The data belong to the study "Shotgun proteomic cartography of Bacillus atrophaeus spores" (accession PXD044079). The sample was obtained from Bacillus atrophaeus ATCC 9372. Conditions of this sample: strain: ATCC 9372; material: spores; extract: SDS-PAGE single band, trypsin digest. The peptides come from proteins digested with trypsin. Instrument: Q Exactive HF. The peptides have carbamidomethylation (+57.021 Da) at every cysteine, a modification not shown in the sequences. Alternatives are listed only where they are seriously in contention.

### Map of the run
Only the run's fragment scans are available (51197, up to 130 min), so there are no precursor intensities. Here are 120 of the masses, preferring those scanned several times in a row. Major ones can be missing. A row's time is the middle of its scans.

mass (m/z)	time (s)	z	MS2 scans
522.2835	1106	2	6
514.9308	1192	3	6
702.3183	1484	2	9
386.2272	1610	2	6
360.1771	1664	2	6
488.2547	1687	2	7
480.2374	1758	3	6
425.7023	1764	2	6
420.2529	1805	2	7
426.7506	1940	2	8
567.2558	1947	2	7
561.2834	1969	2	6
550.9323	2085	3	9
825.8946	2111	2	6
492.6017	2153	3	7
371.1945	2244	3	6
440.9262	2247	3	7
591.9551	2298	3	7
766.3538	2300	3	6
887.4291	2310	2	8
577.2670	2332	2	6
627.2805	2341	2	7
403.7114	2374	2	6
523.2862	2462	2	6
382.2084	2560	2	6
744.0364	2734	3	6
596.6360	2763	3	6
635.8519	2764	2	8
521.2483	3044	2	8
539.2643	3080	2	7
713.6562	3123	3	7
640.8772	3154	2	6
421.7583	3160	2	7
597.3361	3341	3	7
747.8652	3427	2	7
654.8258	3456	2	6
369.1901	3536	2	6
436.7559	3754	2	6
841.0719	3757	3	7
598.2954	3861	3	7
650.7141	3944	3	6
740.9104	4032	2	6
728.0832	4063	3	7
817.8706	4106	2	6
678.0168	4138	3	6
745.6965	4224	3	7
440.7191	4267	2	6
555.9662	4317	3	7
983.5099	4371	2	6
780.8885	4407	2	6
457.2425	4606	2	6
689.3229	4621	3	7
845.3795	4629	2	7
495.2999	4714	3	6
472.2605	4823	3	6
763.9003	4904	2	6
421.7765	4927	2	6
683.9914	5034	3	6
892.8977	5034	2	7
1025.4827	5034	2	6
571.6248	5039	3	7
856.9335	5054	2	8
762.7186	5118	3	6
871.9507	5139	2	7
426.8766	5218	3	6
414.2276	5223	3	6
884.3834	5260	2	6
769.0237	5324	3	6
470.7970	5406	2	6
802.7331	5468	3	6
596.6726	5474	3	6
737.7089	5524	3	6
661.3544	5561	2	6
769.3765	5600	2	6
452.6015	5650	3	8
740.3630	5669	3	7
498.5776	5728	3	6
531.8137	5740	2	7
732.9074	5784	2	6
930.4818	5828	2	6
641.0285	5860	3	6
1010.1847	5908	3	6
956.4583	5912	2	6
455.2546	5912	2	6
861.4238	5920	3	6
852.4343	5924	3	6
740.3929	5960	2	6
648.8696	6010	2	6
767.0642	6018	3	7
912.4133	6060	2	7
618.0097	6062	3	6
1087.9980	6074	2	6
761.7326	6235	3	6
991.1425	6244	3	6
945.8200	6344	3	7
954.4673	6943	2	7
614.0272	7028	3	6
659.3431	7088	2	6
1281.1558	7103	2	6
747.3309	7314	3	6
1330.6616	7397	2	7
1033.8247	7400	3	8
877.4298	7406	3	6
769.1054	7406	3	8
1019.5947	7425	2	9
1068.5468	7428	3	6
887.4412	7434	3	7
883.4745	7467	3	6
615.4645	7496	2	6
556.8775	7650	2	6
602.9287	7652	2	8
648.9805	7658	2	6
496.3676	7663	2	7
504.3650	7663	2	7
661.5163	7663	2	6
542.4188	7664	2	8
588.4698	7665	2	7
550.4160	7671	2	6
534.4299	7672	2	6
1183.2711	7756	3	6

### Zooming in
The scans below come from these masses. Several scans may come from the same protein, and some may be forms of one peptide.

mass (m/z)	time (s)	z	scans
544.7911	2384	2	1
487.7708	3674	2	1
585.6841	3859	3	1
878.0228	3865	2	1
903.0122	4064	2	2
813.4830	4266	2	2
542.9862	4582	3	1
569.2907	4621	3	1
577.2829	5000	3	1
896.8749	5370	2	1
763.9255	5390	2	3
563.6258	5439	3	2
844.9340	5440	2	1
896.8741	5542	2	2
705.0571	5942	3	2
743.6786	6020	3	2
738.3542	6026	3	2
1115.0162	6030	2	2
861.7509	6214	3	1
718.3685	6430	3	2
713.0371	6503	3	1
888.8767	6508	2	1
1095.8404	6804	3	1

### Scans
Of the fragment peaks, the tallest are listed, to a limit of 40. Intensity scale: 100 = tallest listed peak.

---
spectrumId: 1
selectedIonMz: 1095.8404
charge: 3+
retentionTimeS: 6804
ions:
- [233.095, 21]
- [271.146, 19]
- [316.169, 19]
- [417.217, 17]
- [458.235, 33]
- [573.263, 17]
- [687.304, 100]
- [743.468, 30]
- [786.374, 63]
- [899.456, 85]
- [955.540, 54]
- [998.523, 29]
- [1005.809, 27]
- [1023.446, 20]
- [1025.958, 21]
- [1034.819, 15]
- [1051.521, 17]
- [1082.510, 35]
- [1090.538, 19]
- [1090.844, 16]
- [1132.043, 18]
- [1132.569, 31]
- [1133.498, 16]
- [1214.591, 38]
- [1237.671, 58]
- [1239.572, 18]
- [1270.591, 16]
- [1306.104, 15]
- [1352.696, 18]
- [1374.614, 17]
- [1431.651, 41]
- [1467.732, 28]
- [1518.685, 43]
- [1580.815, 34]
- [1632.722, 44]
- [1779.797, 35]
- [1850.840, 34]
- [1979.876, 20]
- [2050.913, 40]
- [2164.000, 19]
Explained peaks:
458.235  y4
573.263  y5
687.304  y6
786.374  y7
899.456  y8
998.523  y9
1214.591  y11
1431.651  y13
1518.685  y14
1632.722  y15
1779.797  y16
1850.840  y17
1979.876  y18
2050.913  y19
1025.958  y19 2+
2164.000  y20
1082.510  y20 2+
1132.043  y21 2+
1270.591  y23 2+
1306.104  y24 2+
316.169  b3
417.217  b4
1023.446  b9
233.095  internal MT
Possible peptides: {"AIMTEEANYVIAEAFNSGCSEVLVNDSHSK": "99%"}
Source protein: D-alanyl-aminopeptidase (BATR1942_04145, A0ABM5LVK0)

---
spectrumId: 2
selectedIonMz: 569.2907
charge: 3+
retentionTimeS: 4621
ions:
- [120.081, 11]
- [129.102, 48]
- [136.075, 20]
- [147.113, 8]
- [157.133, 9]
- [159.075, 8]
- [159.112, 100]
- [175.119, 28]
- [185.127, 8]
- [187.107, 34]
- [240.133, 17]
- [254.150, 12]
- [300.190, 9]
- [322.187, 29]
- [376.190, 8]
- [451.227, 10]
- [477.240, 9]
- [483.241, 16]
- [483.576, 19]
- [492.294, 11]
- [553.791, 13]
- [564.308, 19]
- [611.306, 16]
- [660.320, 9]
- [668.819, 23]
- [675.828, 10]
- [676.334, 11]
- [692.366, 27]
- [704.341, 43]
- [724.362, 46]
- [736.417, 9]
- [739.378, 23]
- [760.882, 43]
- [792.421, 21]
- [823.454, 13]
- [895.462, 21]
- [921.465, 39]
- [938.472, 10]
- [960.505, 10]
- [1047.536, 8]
Explained peaks:
175.119  y1
492.294  y4
736.417  y6
823.454  y7
960.505  y8
1047.536  y9
675.828  y12 2+
724.362  y13 2+
483.241  y13 3+
159.075  b2
692.366  y13-CH4SO 2+
240.133  b3-H2O
254.150  internal VPG
120.081  immonium F
483.576  y13 3+ iso1
676.334  y12 2+ iso1
Possible peptides: {"ASVPGVM(ox)SHSMIFAVR at M+1": "98%"}
Source protein: D-alanyl-aminopeptidase (BATR1942_04145, A0ABM5LVK0)

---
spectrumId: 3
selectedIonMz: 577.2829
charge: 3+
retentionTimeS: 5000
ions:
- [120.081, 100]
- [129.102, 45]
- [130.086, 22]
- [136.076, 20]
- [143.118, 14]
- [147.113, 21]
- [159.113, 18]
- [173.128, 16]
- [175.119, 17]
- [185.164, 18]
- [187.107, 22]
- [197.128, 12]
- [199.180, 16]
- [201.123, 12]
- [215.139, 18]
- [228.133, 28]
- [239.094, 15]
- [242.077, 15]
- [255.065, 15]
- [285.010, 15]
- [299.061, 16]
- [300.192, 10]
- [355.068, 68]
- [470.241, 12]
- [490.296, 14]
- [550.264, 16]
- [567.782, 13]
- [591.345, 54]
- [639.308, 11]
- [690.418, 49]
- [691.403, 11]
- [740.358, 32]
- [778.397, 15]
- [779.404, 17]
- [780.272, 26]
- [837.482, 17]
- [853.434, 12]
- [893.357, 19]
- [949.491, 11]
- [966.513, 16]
Explained peaks:
147.113  y1
490.296  y4
591.345  y5
690.418  y6
837.482  y7
228.133  b2
780.272  b7
893.357  b8
129.102  y1-H2O
130.086  y1-NH3
120.081  immonium F
Possible peptides: {"VQLVGDDLFVTNTKK + an iron(III) ion in place of three protons (+52.911 Da) (site open)": "90%"}
Source protein: Enolase (eno, A0ABN3ZFQ3)

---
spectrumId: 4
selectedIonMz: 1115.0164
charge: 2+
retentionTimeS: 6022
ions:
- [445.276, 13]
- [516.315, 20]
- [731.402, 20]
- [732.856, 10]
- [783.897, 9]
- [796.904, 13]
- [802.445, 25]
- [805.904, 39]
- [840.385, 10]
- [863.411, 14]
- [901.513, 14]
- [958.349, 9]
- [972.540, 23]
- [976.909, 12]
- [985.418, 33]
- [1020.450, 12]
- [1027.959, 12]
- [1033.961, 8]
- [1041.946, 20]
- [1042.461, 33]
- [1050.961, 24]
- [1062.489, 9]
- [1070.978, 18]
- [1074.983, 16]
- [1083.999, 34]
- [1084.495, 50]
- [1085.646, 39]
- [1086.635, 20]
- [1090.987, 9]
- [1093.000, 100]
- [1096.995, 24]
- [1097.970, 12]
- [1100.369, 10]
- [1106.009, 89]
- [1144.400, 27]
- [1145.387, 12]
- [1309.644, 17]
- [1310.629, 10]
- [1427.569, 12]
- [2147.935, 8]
Explained peaks: -
Possible peptides: no peptide assigned

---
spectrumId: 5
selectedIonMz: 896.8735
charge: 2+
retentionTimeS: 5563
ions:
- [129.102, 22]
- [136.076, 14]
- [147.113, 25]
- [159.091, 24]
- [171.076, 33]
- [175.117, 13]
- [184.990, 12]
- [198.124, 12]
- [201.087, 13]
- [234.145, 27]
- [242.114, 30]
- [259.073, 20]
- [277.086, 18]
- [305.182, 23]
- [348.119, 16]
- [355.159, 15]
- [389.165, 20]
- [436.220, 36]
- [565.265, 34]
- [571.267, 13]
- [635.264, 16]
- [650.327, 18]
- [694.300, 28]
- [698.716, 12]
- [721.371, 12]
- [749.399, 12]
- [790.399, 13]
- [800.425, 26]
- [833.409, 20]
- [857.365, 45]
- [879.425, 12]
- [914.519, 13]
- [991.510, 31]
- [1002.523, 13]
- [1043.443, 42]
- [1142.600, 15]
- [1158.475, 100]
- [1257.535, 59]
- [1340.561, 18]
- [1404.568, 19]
Explained peaks:
147.113  y1
234.145  y2
305.182  y3
436.220  y4
565.265  y5
694.300  y6
857.365  y7
1043.443  y8
1158.475  y9
1257.535  y10
1404.568  y11
389.165  b4
635.264  b6
129.102  y1-H2O
171.076  b2-H2O
242.114  b3-H2O
571.267  b6-CH4SO
201.087  internal AE
259.073  internal EM(ox)-H2O
277.086  internal EM(ox)
348.119  internal AEM(ox)
136.076  immonium Y
159.091  immonium W
Possible peptides: {"TSAEM(ox)VDWYEEMASK": "99%"}
Source protein: Enolase (eno, A0ABN3ZFQ3)

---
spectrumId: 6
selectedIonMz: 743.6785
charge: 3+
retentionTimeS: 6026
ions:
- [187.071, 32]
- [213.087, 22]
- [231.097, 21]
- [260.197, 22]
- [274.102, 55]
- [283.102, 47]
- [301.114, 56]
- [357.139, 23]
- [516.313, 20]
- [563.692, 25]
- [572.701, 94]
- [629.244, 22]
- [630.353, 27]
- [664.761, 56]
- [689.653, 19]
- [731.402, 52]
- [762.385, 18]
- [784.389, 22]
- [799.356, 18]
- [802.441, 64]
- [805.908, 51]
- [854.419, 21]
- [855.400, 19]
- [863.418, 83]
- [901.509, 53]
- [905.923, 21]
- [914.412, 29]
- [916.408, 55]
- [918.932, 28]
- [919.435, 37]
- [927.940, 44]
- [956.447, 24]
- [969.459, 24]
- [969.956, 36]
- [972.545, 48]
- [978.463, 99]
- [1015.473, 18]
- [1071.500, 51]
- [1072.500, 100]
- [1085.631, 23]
Explained peaks:
260.197  y2
516.313  y5
630.353  y6
731.402  y7
802.441  y8
901.509  y9
972.545  y10
1085.631  y11
762.385  y15 2+
805.908  y16 2+
863.418  y17 2+
927.940  y18 2+
978.463  y19 2+
1071.500  y21 2+
274.102  b3
854.419  y17-H2O 2+
918.932  y18-H2O 2+
969.459  y19-H2O 2+
969.956  y19-NH3 2+
357.139  b4-H2O
187.071  internal GE
213.087  internal ET-H2O
231.097  internal ET
919.435  y18-H2O 2+ iso1
Possible peptides: {"SGETEDSTIADIAVATNAGQIK with a calcium ion in place of two protons (+37.947 Da) (unlocalised)": "90%"}
Source protein: Enolase (eno, A0ABN3ZFQ3)

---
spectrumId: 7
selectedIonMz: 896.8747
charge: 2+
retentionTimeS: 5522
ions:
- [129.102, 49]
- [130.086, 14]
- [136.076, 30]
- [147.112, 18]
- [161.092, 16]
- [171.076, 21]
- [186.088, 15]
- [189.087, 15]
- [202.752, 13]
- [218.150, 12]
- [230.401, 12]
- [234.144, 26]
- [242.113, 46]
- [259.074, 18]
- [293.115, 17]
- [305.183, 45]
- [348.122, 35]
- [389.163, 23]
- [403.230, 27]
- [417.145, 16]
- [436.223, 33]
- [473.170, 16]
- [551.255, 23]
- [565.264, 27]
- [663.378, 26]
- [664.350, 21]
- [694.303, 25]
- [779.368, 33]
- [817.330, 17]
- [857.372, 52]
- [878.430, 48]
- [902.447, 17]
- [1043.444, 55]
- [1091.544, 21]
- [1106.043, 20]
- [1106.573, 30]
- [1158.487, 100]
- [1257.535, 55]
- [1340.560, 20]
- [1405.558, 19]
The same precursor as scan 5. Recurring here: that scan's y3, y4, y5, y6, y7, y8, y9 and y10.
Explained peaks:
147.112  y1
234.144  y2
305.183  y3
436.223  y4
565.264  y5
694.303  y6
857.372  y7
1043.444  y8
1158.487  y9
1257.535  y10
189.087  b2
389.163  b4
129.102  y1-H2O
130.086  y1-NH3
171.076  b2-H2O
242.113  b3-H2O
161.092  a2
293.115  internal YE
348.122  internal AEM(ox)
136.076  immonium Y
Possible peptides: {"TSAEM(ox)VDWYEEMASK": "99%"}
Source protein: Enolase (eno, A0ABN3ZFQ3)

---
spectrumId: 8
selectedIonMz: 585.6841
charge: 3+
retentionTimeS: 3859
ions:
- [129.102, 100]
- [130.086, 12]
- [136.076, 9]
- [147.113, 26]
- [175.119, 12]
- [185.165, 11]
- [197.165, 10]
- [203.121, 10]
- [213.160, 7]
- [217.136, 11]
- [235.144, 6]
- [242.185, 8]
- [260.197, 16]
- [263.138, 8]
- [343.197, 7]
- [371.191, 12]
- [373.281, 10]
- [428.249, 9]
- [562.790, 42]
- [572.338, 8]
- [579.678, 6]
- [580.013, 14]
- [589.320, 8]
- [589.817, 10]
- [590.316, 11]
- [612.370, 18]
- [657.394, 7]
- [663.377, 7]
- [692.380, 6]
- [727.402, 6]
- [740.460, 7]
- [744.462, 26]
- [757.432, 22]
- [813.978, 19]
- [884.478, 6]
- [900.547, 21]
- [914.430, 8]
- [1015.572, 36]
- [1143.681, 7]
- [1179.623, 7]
Explained peaks:
147.113  y1
260.197  y2
373.281  y3
744.462  y7
900.547  y9
1015.572  y10
1143.681  y11
572.338  y11 2+
657.394  y13 2+
757.432  y15 2+
813.978  y16 2+
242.185  b2
612.370  b6
740.460  b7
428.249  b8 2+
129.102  y1-H2O
130.086  y1-NH3
579.678  p-H2O 3+
580.013  p-NH3 3+
371.191  internal LAEG
Possible peptides: {"KLAEGIKN(deam)GVGNSILIK": "99%"}
Source protein: Enolase (eno, A0ABN3ZFQ3)

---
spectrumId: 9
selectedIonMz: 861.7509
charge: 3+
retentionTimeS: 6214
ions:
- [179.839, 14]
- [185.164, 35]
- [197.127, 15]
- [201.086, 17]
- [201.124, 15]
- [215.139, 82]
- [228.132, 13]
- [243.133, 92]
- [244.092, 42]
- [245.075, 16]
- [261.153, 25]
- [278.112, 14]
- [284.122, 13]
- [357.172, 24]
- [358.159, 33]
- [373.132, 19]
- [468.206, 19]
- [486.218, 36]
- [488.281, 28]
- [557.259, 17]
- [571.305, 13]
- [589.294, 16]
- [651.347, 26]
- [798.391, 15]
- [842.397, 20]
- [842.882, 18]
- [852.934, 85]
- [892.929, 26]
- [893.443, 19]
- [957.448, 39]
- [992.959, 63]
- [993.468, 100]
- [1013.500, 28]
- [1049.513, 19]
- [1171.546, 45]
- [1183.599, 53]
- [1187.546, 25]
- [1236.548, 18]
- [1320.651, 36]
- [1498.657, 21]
Explained peaks:
261.153  y2
488.281  y4
651.347  y5
1013.500  y8
1183.599  y10
1320.651  y11
842.397  y14 2+
892.929  y15 2+
957.448  y16 2+
992.959  y17 2+
1049.513  y18 2+
243.133  b2
358.159  b3
486.218  b4
842.882  b15 2+
468.206  b4-H2O
215.139  a2
201.086  internal AE
228.132  internal IN
244.092  internal DQ
245.075  internal ED
278.112  internal YN
357.172  internal DQL
373.132  internal EDQ
993.468  y17 2+ iso1
Possible peptides: {"IEDQLAETAQ(deam)YHGINTFYNLNK": "95%"}
Source protein: Enolase (eno, A0ABN3ZFQ3)

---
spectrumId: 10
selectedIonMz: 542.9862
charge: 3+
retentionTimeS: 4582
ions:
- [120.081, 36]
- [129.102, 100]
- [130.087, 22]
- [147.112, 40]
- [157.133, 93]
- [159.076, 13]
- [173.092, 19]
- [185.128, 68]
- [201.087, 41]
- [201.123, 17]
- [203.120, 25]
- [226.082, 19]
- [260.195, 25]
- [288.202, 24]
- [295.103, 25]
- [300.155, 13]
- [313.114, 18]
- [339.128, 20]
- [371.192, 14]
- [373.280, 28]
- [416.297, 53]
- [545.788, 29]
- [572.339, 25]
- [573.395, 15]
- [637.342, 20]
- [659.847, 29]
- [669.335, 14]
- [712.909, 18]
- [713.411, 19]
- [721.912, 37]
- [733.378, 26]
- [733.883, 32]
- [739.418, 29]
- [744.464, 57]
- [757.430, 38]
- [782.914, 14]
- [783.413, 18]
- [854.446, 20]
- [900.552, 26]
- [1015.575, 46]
Against scan 8, this peptide measures about 128.09 Da lighter. Recurring here: scan 8's y1, y2, y3, y7, y9, y10, y11 2+ and y15 2+.
Explained peaks:
147.112  y1
260.195  y2
373.280  y3
573.395  y5
744.464  y7
900.552  y9
1015.575  y10
572.339  y11 2+
721.912  y14 2+
757.430  y15 2+
185.128  b2
371.192  b4
129.102  y1-H2O
130.087  y1-NH3
712.909  y14-H2O 2+
157.133  a2
173.092  internal AE-CO
201.087  internal AE
201.123  internal SI
300.155  internal EGI
713.411  y14-H2O 2+ iso1
Possible peptides: {"LAEGIKN(deam)GVGNSILIK": "99%"}
Source protein: Enolase (eno, A0ABN3ZFQ3)

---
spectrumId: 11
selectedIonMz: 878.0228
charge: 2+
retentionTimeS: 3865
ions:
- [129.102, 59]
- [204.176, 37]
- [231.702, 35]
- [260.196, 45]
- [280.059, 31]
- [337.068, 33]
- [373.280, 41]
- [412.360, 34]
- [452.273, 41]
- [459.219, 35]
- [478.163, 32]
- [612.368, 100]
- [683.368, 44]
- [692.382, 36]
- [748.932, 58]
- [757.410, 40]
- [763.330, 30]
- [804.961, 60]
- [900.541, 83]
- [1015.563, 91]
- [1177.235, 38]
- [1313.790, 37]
Same neutral mass as scan 8, at another charge and at about the same time. The peaks in common include scan 8's b6, y2, y3, y9 and y10.
Explained peaks:
260.196  y2
373.280  y3
900.541  y9
1015.563  y10
1313.790  y13
612.368  b6
804.961  b16 2+
129.102  y1-H2O
748.932  y15-NH3 2+
683.368  b14-NH3 2+
Possible peptides: {"KLAEGIKN(deam)GVGNSILIK": "90%"}
Source protein: Enolase (eno, A0ABN3ZFQ3)

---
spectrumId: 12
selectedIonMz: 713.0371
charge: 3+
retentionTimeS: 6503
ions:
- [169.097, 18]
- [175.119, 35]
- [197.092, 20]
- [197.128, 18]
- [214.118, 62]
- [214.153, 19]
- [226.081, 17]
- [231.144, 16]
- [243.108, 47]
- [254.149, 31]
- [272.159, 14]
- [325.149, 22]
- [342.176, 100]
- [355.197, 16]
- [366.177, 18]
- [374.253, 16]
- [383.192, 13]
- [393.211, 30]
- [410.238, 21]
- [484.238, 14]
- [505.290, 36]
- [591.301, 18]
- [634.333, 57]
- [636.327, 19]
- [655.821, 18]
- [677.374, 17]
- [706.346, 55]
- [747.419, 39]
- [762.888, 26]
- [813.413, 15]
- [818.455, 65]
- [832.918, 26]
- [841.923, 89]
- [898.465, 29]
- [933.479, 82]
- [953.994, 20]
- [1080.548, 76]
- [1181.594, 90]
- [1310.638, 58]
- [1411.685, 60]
Explained peaks:
175.119  y1
374.253  y3
505.290  y4
634.333  y5
747.419  y6
818.455  y7
933.479  y8
1080.548  y9
1181.594  y10
591.301  y10 2+
1310.638  y11
655.821  y11 2+
1411.685  y12
706.346  y12 2+
762.888  y13 2+
813.413  y14 2+
841.923  y15 2+
898.465  y16 2+
214.118  b2
342.176  b3
832.918  y15-H2O 2+
197.092  b2-NH3
325.149  b3-NH3
243.108  internal NQ
254.149  internal IGT-H2O
272.159  internal IGT
Possible peptides: {"VNQIGTLTETFDAIEMAKR": "99%"}
Source protein: Enolase (eno, A0ABN3ZFQ3)

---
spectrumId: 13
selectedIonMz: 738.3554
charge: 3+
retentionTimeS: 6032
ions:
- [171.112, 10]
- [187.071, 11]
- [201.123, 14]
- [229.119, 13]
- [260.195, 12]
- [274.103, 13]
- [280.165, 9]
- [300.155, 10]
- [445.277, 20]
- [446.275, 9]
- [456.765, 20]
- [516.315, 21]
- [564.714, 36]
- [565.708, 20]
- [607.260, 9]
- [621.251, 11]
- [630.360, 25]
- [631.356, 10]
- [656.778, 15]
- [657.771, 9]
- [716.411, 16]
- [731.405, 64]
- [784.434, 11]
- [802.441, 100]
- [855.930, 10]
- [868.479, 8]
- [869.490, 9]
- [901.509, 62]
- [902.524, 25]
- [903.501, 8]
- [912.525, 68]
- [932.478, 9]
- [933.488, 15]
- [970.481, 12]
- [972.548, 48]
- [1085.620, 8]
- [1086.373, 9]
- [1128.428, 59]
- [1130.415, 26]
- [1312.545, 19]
Explained peaks:
260.195  y2
445.277  y4
516.315  y5
630.360  y6
731.405  y7
802.441  y8
901.509  y9
972.548  y10
1085.620  y11
970.481  y19 2+
274.103  b3
1128.428  b11
1312.545  b13
784.434  y8-H2O
171.112  internal AV
187.071  internal GE
201.123  internal DI-CO
229.119  internal DI
300.155  internal IAD
Possible peptides: {"SGETEDSTIADIAVATNAGQIK plus a sodium ion in place of a proton (+21.982 Da), site not determined": "40%", "other": "60%"}
Source protein: Enolase (eno, A0ABN3ZFQ3), if the peptide is right

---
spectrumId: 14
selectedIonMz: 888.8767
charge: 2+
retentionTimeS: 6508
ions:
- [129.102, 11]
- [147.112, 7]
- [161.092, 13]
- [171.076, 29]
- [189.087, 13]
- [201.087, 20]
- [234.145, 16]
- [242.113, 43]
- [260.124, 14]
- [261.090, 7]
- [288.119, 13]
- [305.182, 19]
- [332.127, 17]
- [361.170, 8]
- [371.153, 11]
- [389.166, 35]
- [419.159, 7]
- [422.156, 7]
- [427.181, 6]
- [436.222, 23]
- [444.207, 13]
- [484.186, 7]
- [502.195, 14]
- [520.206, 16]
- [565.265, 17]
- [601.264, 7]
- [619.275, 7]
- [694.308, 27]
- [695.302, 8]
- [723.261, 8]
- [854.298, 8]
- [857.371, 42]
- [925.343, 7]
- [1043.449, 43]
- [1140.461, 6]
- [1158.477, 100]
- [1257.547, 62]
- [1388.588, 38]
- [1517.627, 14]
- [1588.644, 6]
Relative to scan 5, this peptide measures about 15.99 Da lighter. The peaks in common include scan 5's y3, y4, y5, y6, y7, y8, y9 and y10. Shifted by that mass: scan 5's b6 to 619.275, y11 to 1388.588.
Explained peaks:
147.112  y1
234.145  y2
305.182  y3
436.222  y4
565.265  y5
694.308  y6
857.371  y7
1043.449  y8
1158.477  y9
1257.547  y10
1388.588  y11
1517.627  y12
189.087  b2
260.124  b3
389.166  b4
520.206  b5
619.275  b6
129.102  y1-H2O
1140.461  y9-H2O
171.076  b2-H2O
242.113  b3-H2O
371.153  b4-H2O
502.195  b5-H2O
601.264  b6-H2O
161.092  a2
361.170  a4
201.087  internal AE
261.090  internal EM
288.119  internal SAE
332.127  internal AEM
419.159  internal SAEM
422.156  internal YEE
Possible peptides: {"TSAEMVDWYEEMASK": "99%"}
Source protein: Enolase (eno, A0ABN3ZFQ3)

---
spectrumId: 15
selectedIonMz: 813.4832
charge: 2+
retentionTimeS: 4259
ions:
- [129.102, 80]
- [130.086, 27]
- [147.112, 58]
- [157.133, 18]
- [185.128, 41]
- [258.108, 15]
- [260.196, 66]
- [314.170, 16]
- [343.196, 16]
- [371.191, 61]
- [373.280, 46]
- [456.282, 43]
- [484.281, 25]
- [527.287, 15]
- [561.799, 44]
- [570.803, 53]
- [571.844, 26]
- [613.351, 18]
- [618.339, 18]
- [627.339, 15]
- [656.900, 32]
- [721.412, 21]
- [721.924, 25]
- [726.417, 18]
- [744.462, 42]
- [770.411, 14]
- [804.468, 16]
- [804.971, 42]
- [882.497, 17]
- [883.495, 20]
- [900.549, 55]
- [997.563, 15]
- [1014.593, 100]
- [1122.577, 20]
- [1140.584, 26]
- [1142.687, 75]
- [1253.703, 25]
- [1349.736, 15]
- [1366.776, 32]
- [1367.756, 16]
Compared with scan 10, the neutral mass is about 0.98 Da lighter. Recurring here: that scan's b2, b4, y1, y2, y3, y7 and y9. Moved by the same mass, divided by the ion's charge: scan 10's y10 to 1014.593, y11 2+ to 571.844.
Explained peaks:
147.112  y1
260.196  y2
373.280  y3
744.462  y7
900.549  y9
1014.593  y10
1142.687  y11
571.844  y11 2+
656.900  y13 2+
185.128  b2
314.170  b3
371.191  b4
726.417  b7
882.497  b9
527.287  b11 2+
570.803  b12 2+
627.339  b13 2+
1366.776  b14
129.102  y1-H2O
130.086  y1-NH3
997.563  y10-NH3
561.799  b12-H2O 2+
618.339  b13-H2O 2+
1349.736  b14-NH3
157.133  a2
343.196  a4
804.971  p-NH3 2+
258.108  internal AEG
Possible peptides: {"LAEGIKNGVGNSILIK": "99%"}
Source protein: Enolase (eno, A0ABN3ZFQ3)

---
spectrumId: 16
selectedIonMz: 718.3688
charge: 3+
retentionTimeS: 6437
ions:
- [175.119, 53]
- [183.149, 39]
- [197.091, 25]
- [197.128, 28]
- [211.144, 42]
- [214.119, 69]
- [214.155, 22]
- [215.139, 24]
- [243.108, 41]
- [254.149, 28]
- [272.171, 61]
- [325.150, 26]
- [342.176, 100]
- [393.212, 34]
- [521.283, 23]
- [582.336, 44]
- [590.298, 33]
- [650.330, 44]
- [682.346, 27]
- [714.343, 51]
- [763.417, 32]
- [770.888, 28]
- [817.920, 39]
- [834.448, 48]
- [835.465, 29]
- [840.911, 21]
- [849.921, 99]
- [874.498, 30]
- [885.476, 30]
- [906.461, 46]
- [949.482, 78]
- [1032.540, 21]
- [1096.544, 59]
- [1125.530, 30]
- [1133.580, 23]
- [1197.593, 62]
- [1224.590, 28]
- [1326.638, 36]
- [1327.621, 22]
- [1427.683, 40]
Against scan 12, this peptide measures about 16.00 Da heavier. Shared peaks include scan 12's b2, b3 and y1. Shifted by that mass: that scan's y4 to 521.283, y5 to 650.330, y6 to 763.417, y7 to 834.448, y8 to 949.482.
Explained peaks:
175.119  y1
521.283  y4
650.330  y5
763.417  y6
834.448  y7
949.482  y8
1096.544  y9
1197.593  y10
1326.638  y11
1427.683  y12
714.343  y12 2+
770.888  y13 2+
849.921  y15 2+
906.461  y16 2+
214.119  b2
342.176  b3
885.476  y8-CH4SO
1032.540  y9-CH4SO
590.298  y10-H2O 2+
682.346  y12-CH4SO 2+
817.920  y15-CH4SO 2+
840.911  y15-H2O 2+
197.091  b2-NH3
325.150  b3-NH3
197.128  internal TL-H2O
215.139  internal TL
243.108  internal NQ
Possible peptides: {"VNQIGTLTETFDAIEM(ox)AKR": "99%"}
Source protein: Enolase (eno, A0ABN3ZFQ3)

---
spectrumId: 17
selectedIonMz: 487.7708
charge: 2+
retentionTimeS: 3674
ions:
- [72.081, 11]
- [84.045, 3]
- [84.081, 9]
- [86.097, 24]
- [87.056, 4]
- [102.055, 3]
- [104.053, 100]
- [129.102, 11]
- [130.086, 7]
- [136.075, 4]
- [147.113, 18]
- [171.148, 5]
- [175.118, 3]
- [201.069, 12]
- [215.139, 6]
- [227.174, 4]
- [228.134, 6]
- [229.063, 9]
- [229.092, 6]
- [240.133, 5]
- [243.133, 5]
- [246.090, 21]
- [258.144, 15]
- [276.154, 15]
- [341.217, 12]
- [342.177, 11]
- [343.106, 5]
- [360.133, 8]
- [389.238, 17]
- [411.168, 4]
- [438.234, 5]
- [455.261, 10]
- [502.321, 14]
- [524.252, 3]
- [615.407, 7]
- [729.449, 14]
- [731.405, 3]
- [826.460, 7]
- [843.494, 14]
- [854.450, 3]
Explained peaks:
147.113  y1
276.154  y2
389.238  y3
502.321  y4
615.407  y5
729.449  y6
843.494  y7
246.090  b2
360.133  b3
129.102  y1-H2O
130.086  y1-NH3
258.144  y2-H2O
826.460  y7-NH3
229.063  b2-NH3
343.106  b3-NH3
215.139  internal IE-CO
227.174  internal LL
228.134  internal NL
229.092  internal NN
243.133  internal IE
341.217  internal NLL
342.177  internal NNL
455.261  internal NNLL
84.045  immonium E-H2O
84.081  immonium K-NH3
86.097  immonium L/I
87.056  immonium N
102.055  immonium E
104.053  immonium M
Possible peptides: {"MNNLLIEK": "99%"}
Source protein: D-alanyl-aminopeptidase (BATR1942_04145, A0ABM5LVK0)

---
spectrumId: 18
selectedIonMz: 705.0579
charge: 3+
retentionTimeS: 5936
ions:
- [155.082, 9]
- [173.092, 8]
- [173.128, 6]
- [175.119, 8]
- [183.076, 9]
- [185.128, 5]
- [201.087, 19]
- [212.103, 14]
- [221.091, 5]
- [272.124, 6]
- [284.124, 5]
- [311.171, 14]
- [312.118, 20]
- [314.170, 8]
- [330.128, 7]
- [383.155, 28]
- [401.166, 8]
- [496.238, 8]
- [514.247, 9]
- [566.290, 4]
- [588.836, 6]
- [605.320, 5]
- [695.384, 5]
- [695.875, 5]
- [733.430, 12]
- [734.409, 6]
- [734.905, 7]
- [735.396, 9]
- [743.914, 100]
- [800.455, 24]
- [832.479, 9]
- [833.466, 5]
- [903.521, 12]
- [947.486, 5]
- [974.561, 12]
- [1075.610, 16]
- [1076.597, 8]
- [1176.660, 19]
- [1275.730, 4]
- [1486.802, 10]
Explained peaks:
175.119  y1
605.320  y5
733.430  y6
832.479  y7
903.521  y8
974.561  y9
1075.610  y10
1176.660  y11
588.836  y11 2+
1275.730  y12
695.384  y13 2+
1486.802  y14
743.914  y14 2+
800.455  y15 2+
201.087  b2
330.128  b3
401.166  b4
514.247  b5
734.905  y14-H2O 2+
735.396  y14-NH3 2+
183.076  b2-H2O
312.118  b3-H2O
383.155  b4-H2O
496.238  b5-H2O
173.092  a2
185.128  internal AL
212.103  internal PN
272.124  internal AEA
311.171  internal PNV
314.170  internal EAL
Possible peptides: {"EAEALIPNVTTAAVKETISR": "99%"}
Source protein: D-alanyl-aminopeptidase (BATR1942_04145, A0ABM5LVK0)

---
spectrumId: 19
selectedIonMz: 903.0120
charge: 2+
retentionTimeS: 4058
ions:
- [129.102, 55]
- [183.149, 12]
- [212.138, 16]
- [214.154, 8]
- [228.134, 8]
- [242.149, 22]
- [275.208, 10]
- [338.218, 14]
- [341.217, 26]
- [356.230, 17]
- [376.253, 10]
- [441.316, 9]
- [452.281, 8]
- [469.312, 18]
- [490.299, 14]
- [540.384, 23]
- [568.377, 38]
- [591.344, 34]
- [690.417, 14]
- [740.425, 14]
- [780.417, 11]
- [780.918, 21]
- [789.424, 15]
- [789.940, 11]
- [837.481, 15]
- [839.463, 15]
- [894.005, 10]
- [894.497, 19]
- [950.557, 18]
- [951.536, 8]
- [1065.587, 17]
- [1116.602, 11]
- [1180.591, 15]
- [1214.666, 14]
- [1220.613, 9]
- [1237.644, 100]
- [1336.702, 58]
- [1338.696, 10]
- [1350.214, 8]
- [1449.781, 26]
Compared with scan 3, this peptide measures about 75.18 Da heavier. Recurring here: scan 3's y4, y5, y6 and y7.
Explained peaks:
275.208  y2
376.253  y3
490.299  y4
591.344  y5
690.417  y6
837.481  y7
950.557  y8
1065.587  y9
1180.591  y10
1237.644  y11
1336.702  y12
1449.781  y13
789.424  y14 2+
356.230  b3
469.312  b4
568.377  b5
740.425  b7
1214.666  b11
129.102  y1-H2O
1220.613  y11-NH3
780.417  y14-H2O 2+
780.918  y14-NH3 2+
338.218  b3-H2O
452.281  b4-NH3
441.316  a4
540.384  a5
894.005  p-H2O 2+
894.497  p-NH3 2+
214.154  internal QL-CO
228.134  internal VQ
242.149  internal QL
341.217  internal VQL
Possible peptides: {"KVQLVGDDLFVTNTKK": "99%"}
Source protein: Enolase (eno, A0ABN3ZFQ3)

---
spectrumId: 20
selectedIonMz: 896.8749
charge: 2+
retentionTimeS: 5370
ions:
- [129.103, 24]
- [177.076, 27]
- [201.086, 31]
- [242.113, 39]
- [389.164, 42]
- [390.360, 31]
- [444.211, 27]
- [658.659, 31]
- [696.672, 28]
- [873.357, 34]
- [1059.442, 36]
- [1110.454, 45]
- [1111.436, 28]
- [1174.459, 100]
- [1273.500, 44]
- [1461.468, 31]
Relative to scan 14, the neutral mass is about 16.00 Da heavier. The peaks in common include scan 14's b4. Shifted by that mass: scan 14's y7 to 873.357, y8 to 1059.442, y9 to 1174.459.
Explained peaks:
873.357  y7
1059.442  y8
1174.459  y9
389.164  b4
129.103  y1-H2O
242.113  b3-H2O
201.086  internal AE
Possible peptides: {"TSAEMVDWYEEM(ox)ASK": "90%"}
Source protein: Enolase (eno, A0ABN3ZFQ3)

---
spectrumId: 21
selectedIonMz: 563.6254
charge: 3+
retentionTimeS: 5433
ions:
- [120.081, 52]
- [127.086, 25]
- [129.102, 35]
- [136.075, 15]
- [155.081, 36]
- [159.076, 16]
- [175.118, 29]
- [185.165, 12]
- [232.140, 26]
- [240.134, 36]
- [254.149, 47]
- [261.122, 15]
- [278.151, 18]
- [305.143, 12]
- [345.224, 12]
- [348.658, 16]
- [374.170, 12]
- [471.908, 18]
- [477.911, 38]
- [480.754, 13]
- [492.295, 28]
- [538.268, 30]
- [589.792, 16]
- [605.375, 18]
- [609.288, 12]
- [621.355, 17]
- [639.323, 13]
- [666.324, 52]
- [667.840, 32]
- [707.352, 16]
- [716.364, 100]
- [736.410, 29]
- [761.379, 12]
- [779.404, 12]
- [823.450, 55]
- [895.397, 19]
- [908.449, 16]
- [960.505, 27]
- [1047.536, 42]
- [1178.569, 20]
Explained peaks:
175.118  y1
345.224  y3
492.295  y4
605.375  y5
736.410  y6
823.450  y7
960.505  y8
480.754  y8 2+
1047.536  y9
1178.569  y10
589.792  y10 2+
639.323  y11 2+
667.840  y12 2+
716.364  y13 2+
477.911  y13 3+
159.076  b2
707.352  y13-H2O 2+
240.134  b3-H2O
127.086  internal PG-CO
155.081  internal PG
254.149  internal VPG
120.081  immonium F
Possible peptides: {"ASVPGVMSHSMIFAVR": "99%"}
Source protein: D-alanyl-aminopeptidase (BATR1942_04145, A0ABM5LVK0)

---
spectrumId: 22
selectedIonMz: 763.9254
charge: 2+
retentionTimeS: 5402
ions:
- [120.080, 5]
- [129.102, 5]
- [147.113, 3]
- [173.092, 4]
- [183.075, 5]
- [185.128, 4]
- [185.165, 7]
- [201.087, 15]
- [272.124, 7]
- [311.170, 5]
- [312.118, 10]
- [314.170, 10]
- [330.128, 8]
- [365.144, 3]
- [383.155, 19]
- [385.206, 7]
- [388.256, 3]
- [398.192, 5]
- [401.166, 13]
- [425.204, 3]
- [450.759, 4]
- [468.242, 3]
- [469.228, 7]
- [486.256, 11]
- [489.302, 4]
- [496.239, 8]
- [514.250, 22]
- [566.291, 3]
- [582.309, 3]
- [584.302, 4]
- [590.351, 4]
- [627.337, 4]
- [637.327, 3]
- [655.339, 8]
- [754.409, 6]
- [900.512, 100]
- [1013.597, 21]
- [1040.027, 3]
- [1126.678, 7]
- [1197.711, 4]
Relative to scan 18, this peptide measures about 586.32 Da lighter. Shared peaks include that scan's b2, b3, b4 and b5. Shifted by that mass, divided by the ion's charge: scan 18's y6 to 147.113 (y1 here), y9 to 388.256 (y4 here), y10 to 489.302 (y5 here), y11 to 590.351 (y6 here), y14 2+ to 450.759 (y9 2+ here).
Explained peaks:
147.113  y1
388.256  y4
489.302  y5
590.351  y6
900.512  y9
450.759  y9 2+
1013.597  y10
1126.678  y11
1197.711  y12
201.087  b2
330.128  b3
401.166  b4
514.250  b5
627.337  b6
129.102  y1-H2O
183.075  b2-H2O
312.118  b3-H2O
383.155  b4-H2O
496.239  b5-H2O
173.092  a2
486.256  a5
185.128  internal AL
272.124  internal AEA
311.170  internal PNV
314.170  internal EAL
385.206  internal AEAL
584.302  internal PNVTTA
Possible peptides: {"EAEALIPNVTTAAVK": "99%"}
Source protein: D-alanyl-aminopeptidase (BATR1942_04145, A0ABM5LVK0)

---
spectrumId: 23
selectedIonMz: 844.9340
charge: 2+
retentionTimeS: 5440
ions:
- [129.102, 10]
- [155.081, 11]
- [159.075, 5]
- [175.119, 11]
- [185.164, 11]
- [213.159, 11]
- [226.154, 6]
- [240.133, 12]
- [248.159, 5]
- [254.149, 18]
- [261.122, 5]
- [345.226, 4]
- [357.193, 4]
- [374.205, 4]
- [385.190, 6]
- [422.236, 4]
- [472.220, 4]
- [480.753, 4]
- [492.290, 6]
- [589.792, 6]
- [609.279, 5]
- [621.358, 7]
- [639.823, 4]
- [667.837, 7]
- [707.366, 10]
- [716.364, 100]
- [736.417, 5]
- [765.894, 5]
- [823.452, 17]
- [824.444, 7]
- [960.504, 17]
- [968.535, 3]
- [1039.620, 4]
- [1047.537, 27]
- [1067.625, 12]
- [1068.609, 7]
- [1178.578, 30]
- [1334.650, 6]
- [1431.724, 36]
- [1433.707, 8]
The same neutral mass as scan 21, in a different charge state and at about the same time. Recurring here: that scan's y7, y8, y8 2+, y9, y10, y10 2+, y12 2+ and y13 2+.
Explained peaks:
175.119  y1
345.226  y3
492.290  y4
736.417  y6
823.452  y7
960.504  y8
480.753  y8 2+
1047.537  y9
1178.578  y10
589.792  y10 2+
1334.650  y12
667.837  y12 2+
1431.724  y13
716.364  y13 2+
765.894  y14 2+
159.075  b2
707.366  y13-H2O 2+
240.133  b3-H2O
155.081  internal PG
254.149  internal VPG
385.190  internal PGVM
472.220  internal PGVMS
609.279  internal PGVMSH
Possible peptides: {"ASVPGVMSHSMIFAVR": "99%"}
Source protein: D-alanyl-aminopeptidase (BATR1942_04145, A0ABM5LVK0)

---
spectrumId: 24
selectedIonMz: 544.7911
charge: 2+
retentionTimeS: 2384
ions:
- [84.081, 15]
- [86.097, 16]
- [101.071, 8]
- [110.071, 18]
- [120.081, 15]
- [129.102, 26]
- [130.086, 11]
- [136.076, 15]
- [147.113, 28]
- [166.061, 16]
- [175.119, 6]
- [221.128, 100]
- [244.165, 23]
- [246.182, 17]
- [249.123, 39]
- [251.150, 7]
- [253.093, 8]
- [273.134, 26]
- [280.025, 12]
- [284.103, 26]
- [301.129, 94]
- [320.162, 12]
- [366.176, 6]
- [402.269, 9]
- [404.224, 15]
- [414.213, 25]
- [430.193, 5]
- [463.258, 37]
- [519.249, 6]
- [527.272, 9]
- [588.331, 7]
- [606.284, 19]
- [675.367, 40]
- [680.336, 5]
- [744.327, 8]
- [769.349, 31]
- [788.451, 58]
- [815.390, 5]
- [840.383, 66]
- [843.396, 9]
Explained peaks:
147.113  y1
246.182  y2
402.269  y4
588.331  y6
675.367  y7
788.451  y8
463.258  y9 2+
301.129  b2
414.213  b3
744.327  b7
843.396  b8
129.102  y1-H2O
130.086  y1-NH3
273.134  a2
251.150  internal HL
84.081  immonium K-NH3
86.097  immonium L/I
110.071  immonium H
136.076  immonium Y
Possible peptides: {"YHLSGEGVVK": "99%"}
Source protein: Enolase (eno, A0ABN3ZFQ3)
Likely interfering peptide: TFAYSDTQR (2+, m/z 544.75): y1 175.119, b2 249.123, b3 320.162, y3 404.224, y4 519.249, y5 606.284, y6 769.349, y7 840.383

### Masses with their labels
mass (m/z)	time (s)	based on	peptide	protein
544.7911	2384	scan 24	YHLSGEGVVK	eno
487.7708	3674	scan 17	MNNLLIEK	D-alanyl-aminopeptidase (A0ABM5LVK0)
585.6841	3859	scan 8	KLAEGIKN(deam)GVGNSILIK	eno
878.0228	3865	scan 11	KLAEGIKN(deam)GVGNSILIK	eno
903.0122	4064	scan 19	KVQLVGDDLFVTNTKK	eno
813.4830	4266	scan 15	LAEGIKNGVGNSILIK	eno
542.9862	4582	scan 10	LAEGIKN(deam)GVGNSILIK	eno
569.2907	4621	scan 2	ASVPGVM(ox)SHSMIFAVR at M+1	D-alanyl-aminopeptidase (A0ABM5LVK0)
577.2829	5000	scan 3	VQLVGDDLFVTNTKK, carrying an iron(III) ion in place of three protons (+52.911 Da) at an undetermined site	eno
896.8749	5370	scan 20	TSAEMVDWYEEM(ox)ASK	eno
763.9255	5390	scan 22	EAEALIPNVTTAAVK	D-alanyl-aminopeptidase (A0ABM5LVK0)
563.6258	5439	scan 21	ASVPGVMSHSMIFAVR	D-alanyl-aminopeptidase (A0ABM5LVK0)
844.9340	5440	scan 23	ASVPGVMSHSMIFAVR	D-alanyl-aminopeptidase (A0ABM5LVK0)
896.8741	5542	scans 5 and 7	TSAEM(ox)VDWYEEMASK	eno
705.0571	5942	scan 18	EAEALIPNVTTAAVKETISR	D-alanyl-aminopeptidase (A0ABM5LVK0)
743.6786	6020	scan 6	SGETEDSTIADIAVATNAGQIK with a calcium ion in place of two protons (+37.947 Da) (unlocalised)	eno
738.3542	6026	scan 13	SGETEDSTIADIAVATNAGQIK plus a sodium ion in place of a proton (+21.982 Da), site not determined (only a guess)	eno, if the peptide is right
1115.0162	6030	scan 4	unassigned	-
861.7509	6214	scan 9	IEDQLAETAQ(deam)YHGINTFYNLNK	eno
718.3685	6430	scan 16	VNQIGTLTETFDAIEM(ox)AKR	eno
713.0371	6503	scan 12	VNQIGTLTETFDAIEMAKR	eno
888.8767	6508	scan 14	TSAEMVDWYEEMASK	eno
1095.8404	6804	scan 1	AIMTEEANYVIAEAFNSGCSEVLVNDSHSK	D-alanyl-aminopeptidase (A0ABM5LVK0)

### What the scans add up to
- Scans 1, 2, 17, 18, 21, 22 and 23: 5 peptides of D-alanyl-aminopeptidase (BATR1942_04145, A0ABM5LVK0). These scans cover residues 33-70, 107-122 and 160-179 of its 274 residues.
- Scans 3, 5, 6, 7, 8, 9, 10, 11, 12, 14, 15, 16, 19, 20 and 24: 9 peptides of Enolase (eno, A0ABN3ZFQ3). These scans cover residues 256-280, 308-358, 369-390 and 409-430 of its 430 residues. Scan 13 may belong here too.